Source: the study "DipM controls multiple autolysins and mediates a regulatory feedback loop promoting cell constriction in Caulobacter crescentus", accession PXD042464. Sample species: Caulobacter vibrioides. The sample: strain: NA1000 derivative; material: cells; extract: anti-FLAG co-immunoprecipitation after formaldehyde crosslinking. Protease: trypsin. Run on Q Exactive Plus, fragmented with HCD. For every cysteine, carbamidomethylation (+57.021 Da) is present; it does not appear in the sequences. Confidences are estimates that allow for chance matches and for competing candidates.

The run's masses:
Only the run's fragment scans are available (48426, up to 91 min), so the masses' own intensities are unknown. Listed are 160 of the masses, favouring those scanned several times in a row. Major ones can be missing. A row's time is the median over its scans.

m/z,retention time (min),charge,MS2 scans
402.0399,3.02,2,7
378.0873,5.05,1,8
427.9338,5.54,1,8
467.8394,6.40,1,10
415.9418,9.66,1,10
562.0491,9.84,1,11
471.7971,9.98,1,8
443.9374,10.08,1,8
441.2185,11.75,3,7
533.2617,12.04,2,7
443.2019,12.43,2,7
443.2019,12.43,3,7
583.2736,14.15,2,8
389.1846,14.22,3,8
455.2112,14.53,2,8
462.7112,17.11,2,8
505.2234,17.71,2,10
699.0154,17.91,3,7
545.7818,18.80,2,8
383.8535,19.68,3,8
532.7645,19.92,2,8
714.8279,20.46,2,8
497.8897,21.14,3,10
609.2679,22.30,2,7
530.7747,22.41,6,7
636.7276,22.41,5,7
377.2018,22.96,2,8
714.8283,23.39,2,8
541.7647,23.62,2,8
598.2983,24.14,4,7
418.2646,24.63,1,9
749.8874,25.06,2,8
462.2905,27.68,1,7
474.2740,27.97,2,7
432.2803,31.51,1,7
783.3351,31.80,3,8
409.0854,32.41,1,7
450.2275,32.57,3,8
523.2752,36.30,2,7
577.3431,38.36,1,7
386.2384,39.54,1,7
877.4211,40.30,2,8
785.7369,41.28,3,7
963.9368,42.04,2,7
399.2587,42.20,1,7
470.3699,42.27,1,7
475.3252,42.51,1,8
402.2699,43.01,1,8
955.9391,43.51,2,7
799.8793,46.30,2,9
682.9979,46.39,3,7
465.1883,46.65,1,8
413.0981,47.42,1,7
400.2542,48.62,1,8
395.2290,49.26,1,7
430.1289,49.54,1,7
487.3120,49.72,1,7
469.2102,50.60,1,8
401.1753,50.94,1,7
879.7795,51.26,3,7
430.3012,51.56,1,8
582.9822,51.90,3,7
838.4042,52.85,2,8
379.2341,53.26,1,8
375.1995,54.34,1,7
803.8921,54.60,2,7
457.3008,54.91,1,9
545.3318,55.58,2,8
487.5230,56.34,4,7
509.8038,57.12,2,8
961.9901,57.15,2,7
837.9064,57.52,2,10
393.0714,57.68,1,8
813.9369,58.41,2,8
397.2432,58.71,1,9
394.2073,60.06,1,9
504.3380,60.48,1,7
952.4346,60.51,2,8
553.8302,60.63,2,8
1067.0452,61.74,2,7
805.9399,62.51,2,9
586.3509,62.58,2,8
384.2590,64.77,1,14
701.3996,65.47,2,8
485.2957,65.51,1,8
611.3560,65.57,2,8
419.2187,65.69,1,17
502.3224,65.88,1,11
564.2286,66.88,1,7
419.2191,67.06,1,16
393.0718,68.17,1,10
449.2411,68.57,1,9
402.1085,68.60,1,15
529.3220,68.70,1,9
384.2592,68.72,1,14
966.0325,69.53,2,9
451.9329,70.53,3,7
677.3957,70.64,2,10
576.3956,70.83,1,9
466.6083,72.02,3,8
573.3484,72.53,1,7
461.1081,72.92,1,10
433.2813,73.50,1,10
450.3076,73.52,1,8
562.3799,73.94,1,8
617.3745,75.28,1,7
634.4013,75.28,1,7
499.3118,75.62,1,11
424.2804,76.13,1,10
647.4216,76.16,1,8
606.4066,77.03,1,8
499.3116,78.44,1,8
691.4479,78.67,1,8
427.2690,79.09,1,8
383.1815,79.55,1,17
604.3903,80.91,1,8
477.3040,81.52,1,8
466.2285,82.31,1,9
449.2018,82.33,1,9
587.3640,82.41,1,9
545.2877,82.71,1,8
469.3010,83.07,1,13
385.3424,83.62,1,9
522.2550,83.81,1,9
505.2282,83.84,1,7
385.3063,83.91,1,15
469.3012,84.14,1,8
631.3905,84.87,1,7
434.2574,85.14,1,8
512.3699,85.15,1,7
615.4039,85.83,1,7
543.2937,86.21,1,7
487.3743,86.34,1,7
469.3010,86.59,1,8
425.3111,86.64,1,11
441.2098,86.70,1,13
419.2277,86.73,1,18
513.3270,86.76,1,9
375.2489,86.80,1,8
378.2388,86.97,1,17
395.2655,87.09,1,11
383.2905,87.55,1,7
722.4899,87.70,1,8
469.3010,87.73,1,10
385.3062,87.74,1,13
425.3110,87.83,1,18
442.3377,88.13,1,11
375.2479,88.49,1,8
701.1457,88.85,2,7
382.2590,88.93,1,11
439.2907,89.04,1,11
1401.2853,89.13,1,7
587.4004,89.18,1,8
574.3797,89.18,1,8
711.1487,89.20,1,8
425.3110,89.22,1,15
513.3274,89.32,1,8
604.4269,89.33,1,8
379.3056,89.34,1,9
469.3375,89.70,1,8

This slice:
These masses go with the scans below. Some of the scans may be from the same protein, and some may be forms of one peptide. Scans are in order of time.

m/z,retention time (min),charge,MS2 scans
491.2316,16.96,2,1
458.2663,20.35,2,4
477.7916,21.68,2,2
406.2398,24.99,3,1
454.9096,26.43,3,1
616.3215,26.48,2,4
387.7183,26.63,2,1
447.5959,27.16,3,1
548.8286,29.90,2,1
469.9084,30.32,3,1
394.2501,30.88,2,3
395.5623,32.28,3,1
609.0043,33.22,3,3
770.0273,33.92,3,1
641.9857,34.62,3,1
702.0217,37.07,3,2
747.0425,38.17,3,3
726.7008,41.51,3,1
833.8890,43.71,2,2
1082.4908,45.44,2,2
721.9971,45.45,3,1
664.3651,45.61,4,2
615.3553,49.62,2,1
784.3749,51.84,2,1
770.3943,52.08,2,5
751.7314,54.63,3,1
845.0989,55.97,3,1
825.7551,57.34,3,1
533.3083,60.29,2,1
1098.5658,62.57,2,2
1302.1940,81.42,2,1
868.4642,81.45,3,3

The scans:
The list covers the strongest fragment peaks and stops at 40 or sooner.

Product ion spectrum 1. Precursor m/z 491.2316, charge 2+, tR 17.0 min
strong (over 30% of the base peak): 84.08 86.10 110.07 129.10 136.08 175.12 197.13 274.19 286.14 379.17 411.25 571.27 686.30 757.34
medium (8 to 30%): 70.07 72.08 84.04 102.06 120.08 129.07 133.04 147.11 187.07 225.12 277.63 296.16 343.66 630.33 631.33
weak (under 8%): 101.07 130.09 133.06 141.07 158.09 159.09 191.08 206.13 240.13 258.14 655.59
Putative peptide: [Gln->pyro-Glu]-QIADCHVR
Reliability: confident, 99%
Fragment matches: 175.12 -> y1+ | 274.19 -> y2+ | 411.25 -> y3+ | 571.27 -> y4+ | 286.14 -> y4++ | 686.30 -> y5+ | 343.66 -> y5++ | 757.34 -> y6+ | 379.17 -> y6++ | 225.12 -> b2+ | 296.16 -> b3+ | 158.09 -> y1-NH3+ | 277.63 -> y4-NH3++ | 84.04 -> a1+ | 197.13 -> a2+ | 187.07 -> int. AD | 72.08 -> imm V | 86.10 -> imm L/I | 101.07 -> imm Q | 110.07 -> imm H | 133.04 -> imm C(cam)

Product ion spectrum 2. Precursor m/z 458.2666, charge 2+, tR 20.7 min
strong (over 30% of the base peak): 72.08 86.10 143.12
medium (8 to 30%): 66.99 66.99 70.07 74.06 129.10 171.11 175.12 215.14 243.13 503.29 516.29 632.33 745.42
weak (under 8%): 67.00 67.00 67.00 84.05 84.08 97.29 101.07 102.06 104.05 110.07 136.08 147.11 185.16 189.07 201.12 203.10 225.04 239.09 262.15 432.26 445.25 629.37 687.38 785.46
Putative peptide: AVIEAAVSR
Reliability: confident, 99%
Fragment matches: 175.12 -> y1+ | 262.15 -> y2+ | 432.26 -> y4+ | 503.29 -> y5+ | 632.33 -> y6+ | 745.42 -> y7+ | 171.11 -> b2+ | 143.12 -> a2+ | 215.14 -> int. IE-CO | 243.13 -> int. IE | 72.08 -> imm V | 84.05 -> imm E-H2O | 86.10 -> imm L/I | 102.06 -> imm E
Probably co-isolated: MGVIAGAAAR [z=2] - 189.07 -> b2+ | 445.25 -> y5+ | 516.29 -> y6+ | 629.37 -> y7+ | 785.46 -> y9+

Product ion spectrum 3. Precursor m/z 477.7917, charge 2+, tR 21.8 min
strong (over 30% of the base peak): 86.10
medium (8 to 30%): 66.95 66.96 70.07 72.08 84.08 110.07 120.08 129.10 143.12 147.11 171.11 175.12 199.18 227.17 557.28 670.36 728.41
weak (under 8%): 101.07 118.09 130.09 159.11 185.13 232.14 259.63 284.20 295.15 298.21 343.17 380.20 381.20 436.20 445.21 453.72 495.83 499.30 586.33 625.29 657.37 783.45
Putative peptide: LLAASPVQR
Reliability: confident, 99%
Fragment matches: 175.12 -> y1+ | 499.30 -> y4+ | 586.33 -> y5+ | 657.37 -> y6+ | 728.41 -> y7+ | 227.17 -> b2+ | 298.21 -> b3+ | 199.18 -> a2+ | 185.13 -> int. LA | 70.07 -> imm P | 72.08 -> imm V | 86.10 -> imm L/I | 101.07 -> imm Q

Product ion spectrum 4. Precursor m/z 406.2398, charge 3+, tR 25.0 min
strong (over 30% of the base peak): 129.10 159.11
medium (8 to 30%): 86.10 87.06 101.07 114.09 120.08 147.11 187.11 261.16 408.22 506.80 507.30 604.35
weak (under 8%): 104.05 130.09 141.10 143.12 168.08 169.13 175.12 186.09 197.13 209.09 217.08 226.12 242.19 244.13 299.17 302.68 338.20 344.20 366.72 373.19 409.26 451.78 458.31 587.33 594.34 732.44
Putative peptide: SVQGLKPVFNK
Reliability: confident, 99%
Fragment matches: 147.11 -> y1+ | 261.16 -> y2+ | 408.22 -> y3+ | 507.30 -> y4+ | 604.35 -> y5+ | 302.68 -> y5++ | 732.44 -> y6+ | 366.72 -> y6++ | 451.78 -> y8++ | 187.11 -> b2+ | 129.10 -> y1-H2O+ | 130.09 -> y1-NH3+ | 244.13 -> y2-NH3+ | 159.11 -> a2+ | 169.13 -> int. PV-CO | 186.09 -> int. QG | 197.13 -> int. PV | 242.19 -> int. LK | 299.17 -> int. QGL | 344.20 -> int. PVF | 86.10 -> imm L/I | 87.06 -> imm N | 101.07 -> imm Q | 120.08 -> imm F

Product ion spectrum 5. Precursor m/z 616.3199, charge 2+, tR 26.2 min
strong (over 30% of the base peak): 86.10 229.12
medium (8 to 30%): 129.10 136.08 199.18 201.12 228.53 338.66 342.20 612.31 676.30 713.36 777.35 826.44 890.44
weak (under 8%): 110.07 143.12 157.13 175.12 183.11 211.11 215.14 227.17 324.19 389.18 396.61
Putative peptide: EVIITPEQM[Oxidation]R
Reliability: confident, 99%
Fragment matches: 175.12 -> y1+ | 676.30 -> y5+ | 338.66 -> y5++ | 777.35 -> y6+ | 389.18 -> y6++ | 890.44 -> y7+ | 229.12 -> b2+ | 342.20 -> b3+ | 713.36 -> y6-CH4SO+ | 826.44 -> y7-CH4SO+ | 211.11 -> b2-H2O+ | 324.19 -> b3-H2O+ | 201.12 -> a2+ | 199.18 -> int. II-CO | 215.14 -> int. IT | 227.17 -> int. II | 86.10 -> imm L/I

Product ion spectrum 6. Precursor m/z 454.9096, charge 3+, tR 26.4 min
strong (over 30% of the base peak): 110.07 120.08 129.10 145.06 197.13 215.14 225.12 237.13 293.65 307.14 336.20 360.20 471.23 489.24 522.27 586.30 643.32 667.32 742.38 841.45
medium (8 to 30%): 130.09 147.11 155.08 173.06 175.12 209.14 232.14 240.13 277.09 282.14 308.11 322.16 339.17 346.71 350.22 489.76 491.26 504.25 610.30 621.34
Putative peptide: N[Deamidated]GIVHVVGPEQGR
Reliability: confident, 98%
Fragment matches: 175.12 -> y1+ | 232.14 -> y2+ | 360.20 -> y3+ | 489.24 -> y4+ | 586.30 -> y5+ | 293.65 -> y5++ | 643.32 -> y6+ | 322.16 -> y6++ | 742.38 -> y7+ | 841.45 -> y8+ | 489.76 -> y9++ | 173.06 -> b2+ | 522.27 -> b5+ | 621.34 -> b6+ | 471.23 -> y4-H2O+ | 504.25 -> b5-H2O+ | 145.06 -> a2+ | 155.08 -> int. GP | 209.14 -> int. VH-CO | 237.13 -> int. VH | 336.20 -> int. VHV | 350.22 -> int. IVH | 110.07 -> imm H

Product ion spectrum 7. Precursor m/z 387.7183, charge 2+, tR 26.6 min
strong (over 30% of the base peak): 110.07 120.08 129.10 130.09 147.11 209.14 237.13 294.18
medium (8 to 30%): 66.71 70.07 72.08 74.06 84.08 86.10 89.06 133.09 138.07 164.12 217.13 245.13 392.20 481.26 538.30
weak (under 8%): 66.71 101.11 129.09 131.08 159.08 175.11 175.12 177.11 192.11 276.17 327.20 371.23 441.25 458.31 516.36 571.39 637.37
Putative peptide: not identified

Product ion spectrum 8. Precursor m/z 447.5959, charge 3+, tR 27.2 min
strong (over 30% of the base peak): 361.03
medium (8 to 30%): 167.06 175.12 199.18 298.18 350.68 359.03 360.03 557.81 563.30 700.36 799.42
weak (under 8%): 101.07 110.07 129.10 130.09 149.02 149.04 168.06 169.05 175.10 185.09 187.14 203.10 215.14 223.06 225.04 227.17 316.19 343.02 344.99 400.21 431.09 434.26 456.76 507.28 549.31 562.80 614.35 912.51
Putative peptide: ILTTLVHEMKR
Reliability: confident, 99%
Fragment matches: 175.12 -> y1+ | 434.26 -> y3+ | 563.30 -> y4+ | 700.36 -> y5+ | 350.68 -> y5++ | 799.42 -> y6+ | 400.21 -> y6++ | 912.51 -> y7+ | 456.76 -> y7++ | 507.28 -> y8++ | 557.81 -> y9++ | 614.35 -> y10++ | 227.17 -> b2+ | 199.18 -> a2+ | 298.18 -> int. LTT-H2O | 316.19 -> int. LTT | 110.07 -> imm H

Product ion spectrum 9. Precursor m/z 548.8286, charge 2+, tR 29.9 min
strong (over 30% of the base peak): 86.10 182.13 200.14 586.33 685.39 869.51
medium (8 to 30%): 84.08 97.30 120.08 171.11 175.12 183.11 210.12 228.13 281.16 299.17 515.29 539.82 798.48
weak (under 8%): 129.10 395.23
Putative peptide: QVALVAPSGVR
Reliability: confident, 99%
Fragment matches: 175.12 -> y1+ | 515.29 -> y5+ | 586.33 -> y6+ | 685.39 -> y7+ | 798.48 -> y8+ | 869.51 -> y9+ | 228.13 -> b2+ | 299.17 -> b3+ | 210.12 -> b2-H2O+ | 281.16 -> b3-H2O+ | 395.23 -> b4-NH3+ | 200.14 -> a2+ | 539.82 -> precursor-H2O++ | 171.11 -> int. VA | 86.10 -> imm L/I

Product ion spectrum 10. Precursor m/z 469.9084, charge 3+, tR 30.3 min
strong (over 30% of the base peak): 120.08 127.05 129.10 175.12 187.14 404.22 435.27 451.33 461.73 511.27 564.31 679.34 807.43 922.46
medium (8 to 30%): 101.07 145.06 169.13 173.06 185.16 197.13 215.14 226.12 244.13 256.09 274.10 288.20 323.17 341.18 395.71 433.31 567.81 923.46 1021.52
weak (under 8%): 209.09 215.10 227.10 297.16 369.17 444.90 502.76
Putative peptide: GDTIVDKDEFIR
Reliability: confident, 99%
Fragment matches: 175.12 -> y1+ | 288.20 -> y2+ | 435.27 -> y3+ | 564.31 -> y4+ | 679.34 -> y5+ | 807.43 -> y6+ | 404.22 -> y6++ | 922.46 -> y7+ | 461.73 -> y7++ | 1021.52 -> y8+ | 511.27 -> y8++ | 567.81 -> y9++ | 173.06 -> b2+ | 274.10 -> b3+ | 395.71 -> y6-NH3++ | 502.76 -> y8-NH3++ | 256.09 -> b3-H2O+ | 369.17 -> b4-H2O+ | 145.06 -> a2+ | 187.14 -> int. TI-CO | 197.13 -> int. TI-H2O | 215.10 -> int. VD | 215.14 -> int. TI | 244.13 -> int. DK | 120.08 -> imm F

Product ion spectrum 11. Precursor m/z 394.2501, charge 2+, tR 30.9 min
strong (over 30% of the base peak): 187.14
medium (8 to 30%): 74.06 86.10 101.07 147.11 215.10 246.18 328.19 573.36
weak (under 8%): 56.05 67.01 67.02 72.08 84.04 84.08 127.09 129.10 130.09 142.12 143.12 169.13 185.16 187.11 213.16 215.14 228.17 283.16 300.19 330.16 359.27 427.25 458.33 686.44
Putative peptide: TIDVLVK
Reliability: confident, 99%
Fragment matches: 147.11 -> y1+ | 246.18 -> y2+ | 359.27 -> y3+ | 458.33 -> y4+ | 573.36 -> y5+ | 686.44 -> y6+ | 215.14 -> b2+ | 330.16 -> b3+ | 129.10 -> y1-H2O+ | 130.09 -> y1-NH3+ | 228.17 -> y2-H2O+ | 74.06 -> a1+ | 187.14 -> a2+ | 185.16 -> int. VL-CO | 187.11 -> int. DV-CO | 213.16 -> int. VL | 215.10 -> int. DV | 328.19 -> int. IDV | 427.25 -> int. DVLV | 72.08 -> imm V | 84.08 -> imm K-NH3 | 86.10 -> imm L/I

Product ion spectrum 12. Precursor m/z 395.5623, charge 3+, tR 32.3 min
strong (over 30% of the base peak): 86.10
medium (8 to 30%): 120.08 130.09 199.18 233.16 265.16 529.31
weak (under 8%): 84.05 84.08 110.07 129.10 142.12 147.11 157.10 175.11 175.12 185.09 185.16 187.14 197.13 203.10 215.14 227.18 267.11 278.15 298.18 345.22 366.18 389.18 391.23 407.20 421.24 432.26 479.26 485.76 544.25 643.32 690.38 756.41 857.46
Against scan 8, the neutral mass is about 156.10 Da lighter. Shared peaks include that scan's b2+. Shifted by that mass: that scan's y3+ to 278.15 (y2+ here), y4+ to 407.20 (y3+ here), y5+ to 544.25 (y4+ here), y6+ to 643.32 (y5+ here), y7+ to 756.41 (y6+ here).
Putative peptide: ILTTLVHEMK
Reliability: confident, 99%
Fragment matches: 147.11 -> y1+ | 278.15 -> y2+ | 407.20 -> y3+ | 544.25 -> y4+ | 643.32 -> y5+ | 756.41 -> y6+ | 857.46 -> y7+ | 227.18 -> b2+ | 129.10 -> y1-H2O+ | 130.09 -> y1-NH3+ | 389.18 -> y3-H2O+ | 199.18 -> a2+ | 175.11 -> int. TT-CO | 185.09 -> int. TT-H2O | 187.14 -> int. LT-CO | 197.13 -> int. LT-H2O | 203.10 -> int. TT | 215.14 -> int. LT | 267.11 -> int. HE | 366.18 -> int. VHE | 479.26 -> int. LVHE | 84.05 -> imm E-H2O | 84.08 -> imm K-NH3 | 86.10 -> imm L/I | 110.07 -> imm H

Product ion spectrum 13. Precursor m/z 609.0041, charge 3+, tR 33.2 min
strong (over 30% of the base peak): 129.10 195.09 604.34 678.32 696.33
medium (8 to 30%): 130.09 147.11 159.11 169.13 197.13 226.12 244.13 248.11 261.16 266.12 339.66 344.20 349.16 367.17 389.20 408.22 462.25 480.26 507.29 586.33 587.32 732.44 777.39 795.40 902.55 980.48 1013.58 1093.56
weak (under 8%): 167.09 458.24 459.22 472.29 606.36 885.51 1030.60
Compared with scan 4, this peptide measures about 608.29 Da heavier. Shared peaks include that scan's y1+, y2+, y3+, y4+, y5+ and y6+. Shifted by that mass: scan 4's b2+ to 795.40 (b8+ here).
Putative peptide: HGATIESVQGLKPVFNK
Reliability: confident, 99%
Fragment matches: 147.11 -> y1+ | 261.16 -> y2+ | 408.22 -> y3+ | 507.29 -> y4+ | 604.34 -> y5+ | 732.44 -> y6+ | 902.55 -> y8+ | 1030.60 -> y9+ | 195.09 -> b2+ | 266.12 -> b3+ | 367.17 -> b4+ | 480.26 -> b5+ | 696.33 -> b7+ | 795.40 -> b8+ | 980.48 -> b10+ | 1093.56 -> b11+ | 129.10 -> y1-H2O+ | 130.09 -> y1-NH3+ | 244.13 -> y2-NH3+ | 587.32 -> y5-NH3+ | 885.51 -> y8-NH3+ | 1013.58 -> y9-NH3+ | 248.11 -> b3-H2O+ | 349.16 -> b4-H2O+ | 462.25 -> b5-H2O+ | 678.32 -> b7-H2O+ | 339.66 -> b7-H2O++ | 777.39 -> b8-H2O+ | 389.20 -> b8-H2O++ | 167.09 -> a2+ | 169.13 -> int. PV-CO | 197.13 -> int. PV | 344.20 -> int. PVF | 458.24 -> int. PVFN | 472.29 -> int. KPVF

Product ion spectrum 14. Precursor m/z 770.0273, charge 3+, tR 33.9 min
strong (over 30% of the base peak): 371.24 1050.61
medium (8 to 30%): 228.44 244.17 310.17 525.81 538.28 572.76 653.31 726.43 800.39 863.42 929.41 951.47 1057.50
Putative peptide: KLSGM[Oxidation]TGTASTEAQEFDDIYK
Reliability: probable, 90%
Fragment matches: 310.17 -> y2+ | 538.28 -> y4+ | 653.31 -> y5+ | 800.39 -> y6+ | 929.41 -> y7+ | 1057.50 -> y8+ | 863.42 -> b9+

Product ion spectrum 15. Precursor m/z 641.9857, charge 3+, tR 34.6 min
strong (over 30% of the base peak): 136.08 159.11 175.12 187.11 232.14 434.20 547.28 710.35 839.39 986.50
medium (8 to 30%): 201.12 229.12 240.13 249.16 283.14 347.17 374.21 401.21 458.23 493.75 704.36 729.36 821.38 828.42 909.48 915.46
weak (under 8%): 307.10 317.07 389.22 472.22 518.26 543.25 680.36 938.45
Putative peptide: SVEKPYPNAVEYISDGR
Reliability: confident, 99%
Fragment matches: 175.12 -> y1+ | 232.14 -> y2+ | 347.17 -> y3+ | 434.20 -> y4+ | 547.28 -> y5+ | 710.35 -> y6+ | 839.39 -> y7+ | 938.45 -> y8+ | 187.11 -> b2+ | 704.36 -> b6+ | 401.21 -> b7++ | 915.46 -> b8+ | 458.23 -> b8++ | 986.50 -> b9+ | 493.75 -> b9++ | 821.38 -> y7-H2O+ | 159.11 -> a2+ | 201.12 -> int. IS | 229.12 -> int. VE | 283.14 -> int. PNA | 389.22 -> int. KPY | 472.22 -> int. PYPN | 518.26 -> int. EKPY | 543.25 -> int. PYPNA | 136.08 -> imm Y

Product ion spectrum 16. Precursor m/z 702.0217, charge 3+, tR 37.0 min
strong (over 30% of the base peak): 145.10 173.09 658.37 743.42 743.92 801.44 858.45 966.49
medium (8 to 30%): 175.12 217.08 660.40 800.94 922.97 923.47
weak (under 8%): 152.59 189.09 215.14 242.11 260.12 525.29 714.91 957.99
Putative peptide: TASEDDGLGVERVDTVTLAR
Reliability: probable, 90%
Fragment matches: 175.12 -> y1+ | 660.40 -> y6+ | 658.37 -> y12++ | 714.91 -> y13++ | 743.42 -> y14++ | 800.94 -> y15++ | 858.45 -> y16++ | 922.97 -> y17++ | 966.49 -> y18++ | 173.09 -> b2+ | 260.12 -> b3+ | 242.11 -> b3-H2O+ | 145.10 -> a2+ | 189.09 -> int. SE-CO | 215.14 -> int. TL | 217.08 -> int. SE | 743.92 -> y14++ isotope | 801.44 -> y15++ isotope | 923.47 -> y17++ isotope

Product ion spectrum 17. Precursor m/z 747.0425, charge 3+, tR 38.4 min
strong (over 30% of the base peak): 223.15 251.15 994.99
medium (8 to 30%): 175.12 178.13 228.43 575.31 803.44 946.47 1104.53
Putative peptide: HLPPKAYAEQWDVEGLTER
Reliability: probable, 90%
Fragment matches: 175.12 -> y1+ | 575.31 -> y5+ | 1104.53 -> y9+ | 946.47 -> y16++ | 994.99 -> y17++ | 251.15 -> b2+ | 223.15 -> a2+

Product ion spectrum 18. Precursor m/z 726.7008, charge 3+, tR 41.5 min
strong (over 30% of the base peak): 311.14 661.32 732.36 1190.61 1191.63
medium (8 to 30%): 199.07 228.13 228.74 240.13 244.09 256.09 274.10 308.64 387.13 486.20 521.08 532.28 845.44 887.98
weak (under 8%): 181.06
Putative peptide: ESGMVINEKPFTIAEAQSAR
Reliability: probable, 90%
Fragment matches: 532.28 -> y5+ | 661.32 -> y6+ | 732.36 -> y7+ | 845.44 -> y8+ | 1190.61 -> y11+ | 274.10 -> b3+ | 199.07 -> b2-H2O+ | 256.09 -> b3-H2O+ | 387.13 -> b4-H2O+ | 486.20 -> b5-H2O+ | 228.13 -> int. IN | 244.09 -> int. NE

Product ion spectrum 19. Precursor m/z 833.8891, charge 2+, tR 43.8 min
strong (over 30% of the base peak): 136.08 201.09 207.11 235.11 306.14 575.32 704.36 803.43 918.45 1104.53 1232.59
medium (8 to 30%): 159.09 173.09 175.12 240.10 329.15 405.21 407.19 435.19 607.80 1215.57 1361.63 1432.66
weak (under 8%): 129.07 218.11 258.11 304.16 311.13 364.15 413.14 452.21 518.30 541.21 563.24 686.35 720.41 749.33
Compared with scan 17, this peptide measures about 572.34 Da lighter. Recurring here: that scan's y1+, y5+ and y9+.
Putative peptide: AYAEQWDVEGLTER
Reliability: confident, 99%
Fragment matches: 175.12 -> y1+ | 304.16 -> y2+ | 405.21 -> y3+ | 518.30 -> y4+ | 575.32 -> y5+ | 704.36 -> y6+ | 803.43 -> y7+ | 918.45 -> y8+ | 1104.53 -> y9+ | 1232.59 -> y10+ | 1361.63 -> y11+ | 1432.66 -> y12+ | 235.11 -> b2+ | 306.14 -> b3+ | 435.19 -> b4+ | 563.24 -> b5+ | 749.33 -> b6+ | 686.35 -> y6-H2O+ | 1215.57 -> y10-NH3+ | 607.80 -> y10-H2O++ | 207.11 -> a2+ | 407.19 -> a4+ | 173.09 -> int. AE-CO | 201.09 -> int. AE | 240.10 -> int. EQ-H2O | 258.11 -> int. EQ | 329.15 -> int. AEQ | 364.15 -> int. YAE | 136.08 -> imm Y | 159.09 -> imm W

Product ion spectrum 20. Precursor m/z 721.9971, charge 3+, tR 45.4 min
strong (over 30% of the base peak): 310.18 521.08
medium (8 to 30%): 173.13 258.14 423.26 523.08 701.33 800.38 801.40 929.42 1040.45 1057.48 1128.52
Against scan 14, this peptide measures about 144.09 Da lighter. Recurring here: scan 14's y2+, y6+ and y7+.
Putative peptide: LSGMTGTASTEAQEFDDIYK
Reliability: probable, 90%
Fragment matches: 310.18 -> y2+ | 423.26 -> y3+ | 800.38 -> y6+ | 929.42 -> y7+ | 1057.48 -> y8+ | 1128.52 -> y9+ | 258.14 -> b3+ | 1040.45 -> y8-NH3+ | 701.33 -> b8-H2O+ | 173.13 -> a2+

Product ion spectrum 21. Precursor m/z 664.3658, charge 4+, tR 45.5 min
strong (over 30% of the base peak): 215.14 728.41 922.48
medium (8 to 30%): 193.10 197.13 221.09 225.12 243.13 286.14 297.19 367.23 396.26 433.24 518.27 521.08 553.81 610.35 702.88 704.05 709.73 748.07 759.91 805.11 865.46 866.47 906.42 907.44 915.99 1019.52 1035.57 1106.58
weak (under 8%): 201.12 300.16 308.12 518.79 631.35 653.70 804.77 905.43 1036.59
Putative peptide: ELGLDPAKVNVNGGAIAIGHPIGASGAR
Reliability: confident, 99%
Fragment matches: 631.35 -> y7+ | 728.41 -> y8+ | 865.46 -> y9+ | 433.24 -> y9++ | 922.48 -> y10+ | 1035.57 -> y11+ | 553.81 -> y12++ | 610.35 -> y13++ | 702.88 -> y16++ | 759.91 -> y17++ | 866.47 -> y19++ | 915.99 -> y20++ | 653.70 -> y21+++ | 709.73 -> y23+++ | 748.07 -> y24+++ | 804.77 -> y26+++ | 243.13 -> b2+ | 300.16 -> b3+ | 225.12 -> b2-H2O+ | 215.14 -> a2+ | 286.14 -> int. GLD | 297.19 -> int. PAK | 396.26 -> int. PAKV

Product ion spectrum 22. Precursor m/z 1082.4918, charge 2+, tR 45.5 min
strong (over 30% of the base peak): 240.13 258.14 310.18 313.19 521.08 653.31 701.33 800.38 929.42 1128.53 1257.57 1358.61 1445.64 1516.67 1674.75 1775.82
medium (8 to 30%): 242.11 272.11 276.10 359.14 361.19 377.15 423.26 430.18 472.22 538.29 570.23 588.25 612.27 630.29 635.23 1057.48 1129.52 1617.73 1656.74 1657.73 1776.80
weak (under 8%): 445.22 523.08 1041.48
The same neutral mass as scan 20, in a different charge state and at about the same time. Shared peaks include that scan's b3+, y2+, y3+, y6+, y7+, y8+ and y9+.
Putative peptide: LSGMTGTASTEAQEFDDIYK
Reliability: confident, 99%
Fragment matches: 310.18 -> y2+ | 423.26 -> y3+ | 538.29 -> y4+ | 653.31 -> y5+ | 800.38 -> y6+ | 929.42 -> y7+ | 1057.48 -> y8+ | 1128.53 -> y9+ | 1257.57 -> y10+ | 1358.61 -> y11+ | 1445.64 -> y12+ | 1516.67 -> y13+ | 1617.73 -> y14+ | 1674.75 -> y15+ | 1775.82 -> y16+ | 258.14 -> b3+ | 1656.74 -> y15-H2O+ | 1657.73 -> y15-NH3+ | 240.13 -> b3-H2O+ | 472.22 -> b5-H2O+ | 630.29 -> b7-H2O+ | 701.33 -> b8-H2O+ | 276.10 -> int. SGM | 377.15 -> int. SGMT

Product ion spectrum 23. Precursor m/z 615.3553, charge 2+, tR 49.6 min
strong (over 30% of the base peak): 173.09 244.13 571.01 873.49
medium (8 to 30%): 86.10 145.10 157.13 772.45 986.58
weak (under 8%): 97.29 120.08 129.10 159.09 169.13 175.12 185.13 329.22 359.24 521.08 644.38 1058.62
Putative peptide: TAAITGAWVALR
Reliability: confident, 99%
Fragment matches: 175.12 -> y1+ | 359.24 -> y3+ | 644.38 -> y5+ | 772.45 -> y7+ | 873.49 -> y8+ | 986.58 -> y9+ | 173.09 -> b2+ | 244.13 -> b3+ | 145.10 -> a2+ | 157.13 -> int. AI-CO | 185.13 -> int. AI | 86.10 -> imm L/I | 159.09 -> imm W

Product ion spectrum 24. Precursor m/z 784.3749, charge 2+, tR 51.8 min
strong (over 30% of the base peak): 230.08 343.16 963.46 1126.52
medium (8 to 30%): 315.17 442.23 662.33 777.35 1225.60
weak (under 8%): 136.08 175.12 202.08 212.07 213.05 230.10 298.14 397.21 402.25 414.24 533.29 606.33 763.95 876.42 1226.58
Putative peptide: DNLVYSVDEMVQR
Reliability: confident, 99%
Fragment matches: 175.12 -> y1+ | 402.25 -> y3+ | 533.29 -> y4+ | 662.33 -> y5+ | 777.35 -> y6+ | 876.42 -> y7+ | 963.46 -> y8+ | 1126.52 -> y9+ | 1225.60 -> y10+ | 230.08 -> b2+ | 343.16 -> b3+ | 442.23 -> b4+ | 212.07 -> b2-H2O+ | 213.05 -> b2-NH3+ | 202.08 -> a2+ | 315.17 -> a3+ | 414.24 -> a4+ | 136.08 -> imm Y

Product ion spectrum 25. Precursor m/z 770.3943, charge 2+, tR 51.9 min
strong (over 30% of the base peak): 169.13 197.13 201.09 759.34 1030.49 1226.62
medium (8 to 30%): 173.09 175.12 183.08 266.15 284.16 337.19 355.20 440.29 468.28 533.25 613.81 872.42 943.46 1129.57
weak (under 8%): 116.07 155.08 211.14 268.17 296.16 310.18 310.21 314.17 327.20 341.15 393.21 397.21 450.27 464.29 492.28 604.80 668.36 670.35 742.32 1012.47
Putative peptide: EALPVSALPEGWDR
Reliability: confident, 99%
Fragment matches: 175.12 -> y1+ | 533.25 -> y4+ | 759.34 -> y6+ | 872.42 -> y7+ | 943.46 -> y8+ | 1030.49 -> y9+ | 1129.57 -> y10+ | 1226.62 -> y11+ | 613.81 -> y11++ | 670.35 -> y12++ | 201.09 -> b2+ | 314.17 -> b3+ | 668.36 -> b7+ | 742.32 -> y6-NH3+ | 1012.47 -> y9-H2O+ | 604.80 -> y11-H2O++ | 183.08 -> b2-H2O+ | 296.16 -> b3-H2O+ | 393.21 -> b4-H2O+ | 492.28 -> b5-H2O+ | 173.09 -> a2+ | 169.13 -> int. PV-CO | 197.13 -> int. PV | 211.14 -> int. LP | 266.15 -> int. PVS-H2O | 284.16 -> int. PVS | 310.21 -> int. LPV | 355.20 -> int. PVSA | 397.21 -> int. LPEG | 468.28 -> int. PVSAL

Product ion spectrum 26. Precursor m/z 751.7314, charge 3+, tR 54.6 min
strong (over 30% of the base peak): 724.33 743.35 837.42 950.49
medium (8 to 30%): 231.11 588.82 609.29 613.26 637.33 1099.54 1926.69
Putative peptide: DKDYIVKGGEVVLIDEFTGR
Reliability: possible, 60%
Fragment matches: 609.29 -> y5+ | 724.33 -> y6+ | 837.42 -> y7+ | 950.49 -> y8+

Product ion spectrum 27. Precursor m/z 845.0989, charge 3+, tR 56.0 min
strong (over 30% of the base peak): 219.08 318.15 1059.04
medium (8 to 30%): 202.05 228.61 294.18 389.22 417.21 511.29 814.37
Putative peptide: AM[Oxidation]VVPGSGLVKEQAEEEGLDAIFK
Reliability: possible, 60%
Fragment matches: 294.18 -> y2+ | 1059.04 -> y20++ | 219.08 -> b2+ | 318.15 -> b3+ | 417.21 -> b4+ | 389.22 -> a4+ | 511.29 -> int. PGSGLV

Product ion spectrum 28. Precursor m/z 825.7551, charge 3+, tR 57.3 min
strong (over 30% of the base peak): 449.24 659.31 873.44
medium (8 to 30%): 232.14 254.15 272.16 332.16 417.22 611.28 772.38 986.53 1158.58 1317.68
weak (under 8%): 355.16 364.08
Putative peptide: AVTYPAADGAQIPAYLTLPAGSDGR
Reliability: probable, 90%
Fragment matches: 232.14 -> y2+ | 659.31 -> y7+ | 873.44 -> y9+ | 986.53 -> y10+ | 1317.68 -> y13+ | 272.16 -> b3+ | 1158.58 -> b12+ | 254.15 -> b3-H2O+ | 417.22 -> b4-H2O+ | 332.16 -> int. YPA | 355.16 -> int. PAAD | 449.24 -> int. AYLT

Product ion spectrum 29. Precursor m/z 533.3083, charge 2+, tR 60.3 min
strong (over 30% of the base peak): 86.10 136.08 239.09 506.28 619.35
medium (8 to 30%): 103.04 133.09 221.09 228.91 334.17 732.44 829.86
Putative peptide: YGLLLPFSR
Reliability: confident, 99%
Fragment matches: 506.28 -> y4+ | 619.35 -> y5+ | 732.44 -> y6+ | 221.09 -> b2+ | 334.17 -> b3+ | 86.10 -> imm L/I | 136.08 -> imm Y

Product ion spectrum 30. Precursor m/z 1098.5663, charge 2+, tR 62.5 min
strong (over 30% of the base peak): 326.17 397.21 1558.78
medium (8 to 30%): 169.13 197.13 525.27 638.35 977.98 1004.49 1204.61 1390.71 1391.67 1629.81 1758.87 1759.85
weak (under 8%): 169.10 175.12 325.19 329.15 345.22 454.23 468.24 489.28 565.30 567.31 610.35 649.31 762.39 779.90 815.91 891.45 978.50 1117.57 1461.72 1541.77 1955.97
Putative peptide: AGIPVEAPAWSLNQLCGSGLR
Reliability: confident, 99%
Fragment matches: 175.12 -> y1+ | 345.22 -> y3+ | 489.28 -> y5+ | 649.31 -> y6+ | 762.39 -> y7+ | 1004.49 -> y9+ | 1117.57 -> y10+ | 1204.61 -> y11+ | 1461.72 -> y13+ | 1558.78 -> y14+ | 779.90 -> y14++ | 1629.81 -> y15+ | 1758.87 -> y16+ | 977.98 -> y18++ | 567.31 -> b6+ | 638.35 -> b7+ | 610.35 -> a7+ | 169.10 -> int. AP | 169.13 -> int. PV-CO | 197.13 -> int. PV | 326.17 -> int. PVE | 397.21 -> int. PVEA | 565.30 -> int. PVEAPA

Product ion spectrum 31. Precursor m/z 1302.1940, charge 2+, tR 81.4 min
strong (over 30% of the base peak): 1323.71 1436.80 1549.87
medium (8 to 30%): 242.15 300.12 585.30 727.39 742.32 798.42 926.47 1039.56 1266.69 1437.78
Putative peptide: AGIAPSDVDEVILGQVLQAAAGQGPAR
Reliability: probable, 90%
Fragment matches: 585.30 -> y6+ | 727.39 -> y8+ | 798.42 -> y9+ | 926.47 -> y10+ | 1039.56 -> y11+ | 1266.69 -> y13+ | 1323.71 -> y14+ | 1436.80 -> y15+ | 1549.87 -> y16+ | 242.15 -> b3+ | 300.12 -> int. PSD

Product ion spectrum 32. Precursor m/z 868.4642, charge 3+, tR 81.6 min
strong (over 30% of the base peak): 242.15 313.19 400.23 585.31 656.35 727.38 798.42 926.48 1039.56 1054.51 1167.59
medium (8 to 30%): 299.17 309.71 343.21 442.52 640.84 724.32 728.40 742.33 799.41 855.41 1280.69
Same neutral mass as scan 31, at another charge and at about the same time. The peaks in common include scan 31's b3+, y6+, y8+, y9+, y10+ and y11+.
Putative peptide: AGIAPSDVDEVILGQVLQAAAGQGPAR
Reliability: confident, 99%
Fragment matches: 343.21 -> y3+ | 400.23 -> y4+ | 585.31 -> y6+ | 656.35 -> y7+ | 727.38 -> y8+ | 798.42 -> y9+ | 926.48 -> y10+ | 1039.56 -> y11+ | 242.15 -> b3+ | 313.19 -> b4+ | 1054.51 -> b11+ | 1167.59 -> b12+ | 1280.69 -> b13+ | 299.17 -> int. LGQ

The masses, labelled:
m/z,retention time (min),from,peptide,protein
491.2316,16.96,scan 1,[Gln->pyro-Glu]-QIADCHVR,secA
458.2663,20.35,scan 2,AVIEAAVSR,Acetyl-CoA acetyltransferase (A0A0H3C5Q0)
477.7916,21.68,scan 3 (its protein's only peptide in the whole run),LLAASPVQR,ldpA (rests on one peptide)
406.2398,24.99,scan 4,SVQGLKPVFNK,Acetyl-CoA acetyltransferase (A0A0H3C5Q0)
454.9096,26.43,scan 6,N[Deamidated]GIVHVVGPEQGR,leuC
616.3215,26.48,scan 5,EVIITPEQM[Oxidation]R,secA
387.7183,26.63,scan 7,unknown,-
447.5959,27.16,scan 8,ILTTLVHEMKR,Acetyl-CoA acetyltransferase (A0A0H3C5Q0)
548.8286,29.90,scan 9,QVALVAPSGVR,Acylamino-acid-releasing enzyme (A0A0H3CC42)
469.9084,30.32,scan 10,GDTIVDKDEFIR,Acetyl-CoA acetyltransferase (A0A0H3C5Q0)
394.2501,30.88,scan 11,TIDVLVK,secA
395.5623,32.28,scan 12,ILTTLVHEMK,Acetyl-CoA acetyltransferase (A0A0H3C5Q0)
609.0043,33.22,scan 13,HGATIESVQGLKPVFNK,Acetyl-CoA acetyltransferase (A0A0H3C5Q0)
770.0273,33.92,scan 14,KLSGM[Oxidation]TGTASTEAQEFDDIYK,secA
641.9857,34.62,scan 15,SVEKPYPNAVEYISDGR,Acylamino-acid-releasing enzyme (A0A0H3CC42)
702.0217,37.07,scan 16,TASEDDGLGVERVDTVTLAR,Acylamino-acid-releasing enzyme (A0A0H3CC42)
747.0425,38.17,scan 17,HLPPKAYAEQWDVEGLTER,secA
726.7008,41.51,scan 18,ESGMVINEKPFTIAEAQSAR,Probable branched-chain-amino-acid aminotransferase (A0A0H3CAD9)
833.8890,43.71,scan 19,AYAEQWDVEGLTER,secA
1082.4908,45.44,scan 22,LSGMTGTASTEAQEFDDIYK,secA
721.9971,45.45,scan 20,LSGMTGTASTEAQEFDDIYK,secA
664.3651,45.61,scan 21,ELGLDPAKVNVNGGAIAIGHPIGASGAR,Acetyl-CoA acetyltransferase (A0A0H3C5Q0)
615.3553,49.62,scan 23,TAAITGAWVALR,rph
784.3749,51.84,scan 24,DNLVYSVDEMVQR,secA
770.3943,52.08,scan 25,EALPVSALPEGWDR,secA
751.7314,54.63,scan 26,DKDYIVKGGEVVLIDEFTGR (uncertain),"secA, if the peptide is right"
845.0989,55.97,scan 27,AM[Oxidation]VVPGSGLVKEQAEEEGLDAIFK (uncertain),"leuC, if the peptide is right"
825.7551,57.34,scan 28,AVTYPAADGAQIPAYLTLPAGSDGR,Acylamino-acid-releasing enzyme (A0A0H3CC42)
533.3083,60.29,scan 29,YGLLLPFSR,Zinc metalloprotease (A0A0H3C6T5)
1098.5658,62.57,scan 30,AGIPVEAPAWSLNQLCGSGLR,Acetyl-CoA acetyltransferase (A0A0H3C5Q0)
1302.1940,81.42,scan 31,AGIAPSDVDEVILGQVLQAAAGQGPAR,Acetyl-CoA acetyltransferase (A0A0H3C5Q0)
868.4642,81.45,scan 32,AGIAPSDVDEVILGQVLQAAAGQGPAR,Acetyl-CoA acetyltransferase (A0A0H3C5Q0)

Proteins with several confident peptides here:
- Scans 1, 5, 11, 14, 17, 19, 20, 22, 24 and 25: 9 peptides of Protein translocase subunit SecA (secA, B8H392). These scans cover residues 188-200, 237-243, 376-396, 431-438, 703-721, 762-771 and 886-899 of its 923 residues. Scan 26 may belong here too.
- Scans 2, 4, 8, 10, 12, 13, 21, 30, 31 and 32: 9 peptides of Acetyl-CoA acetyltransferase (CCNA_00544, A0A0H3C5Q0). These scans cover residues 32-67, 73-93, 208-236 and 328-366 of its 391 residues.
- Scans 9, 15, 16 and 28: 4 peptides of Acylamino-acid-releasing enzyme (CCNA_03355, A0A0H3CC42). These scans cover residues 50-60, 177-196, 198-214 and 412-436 of its 661 residues.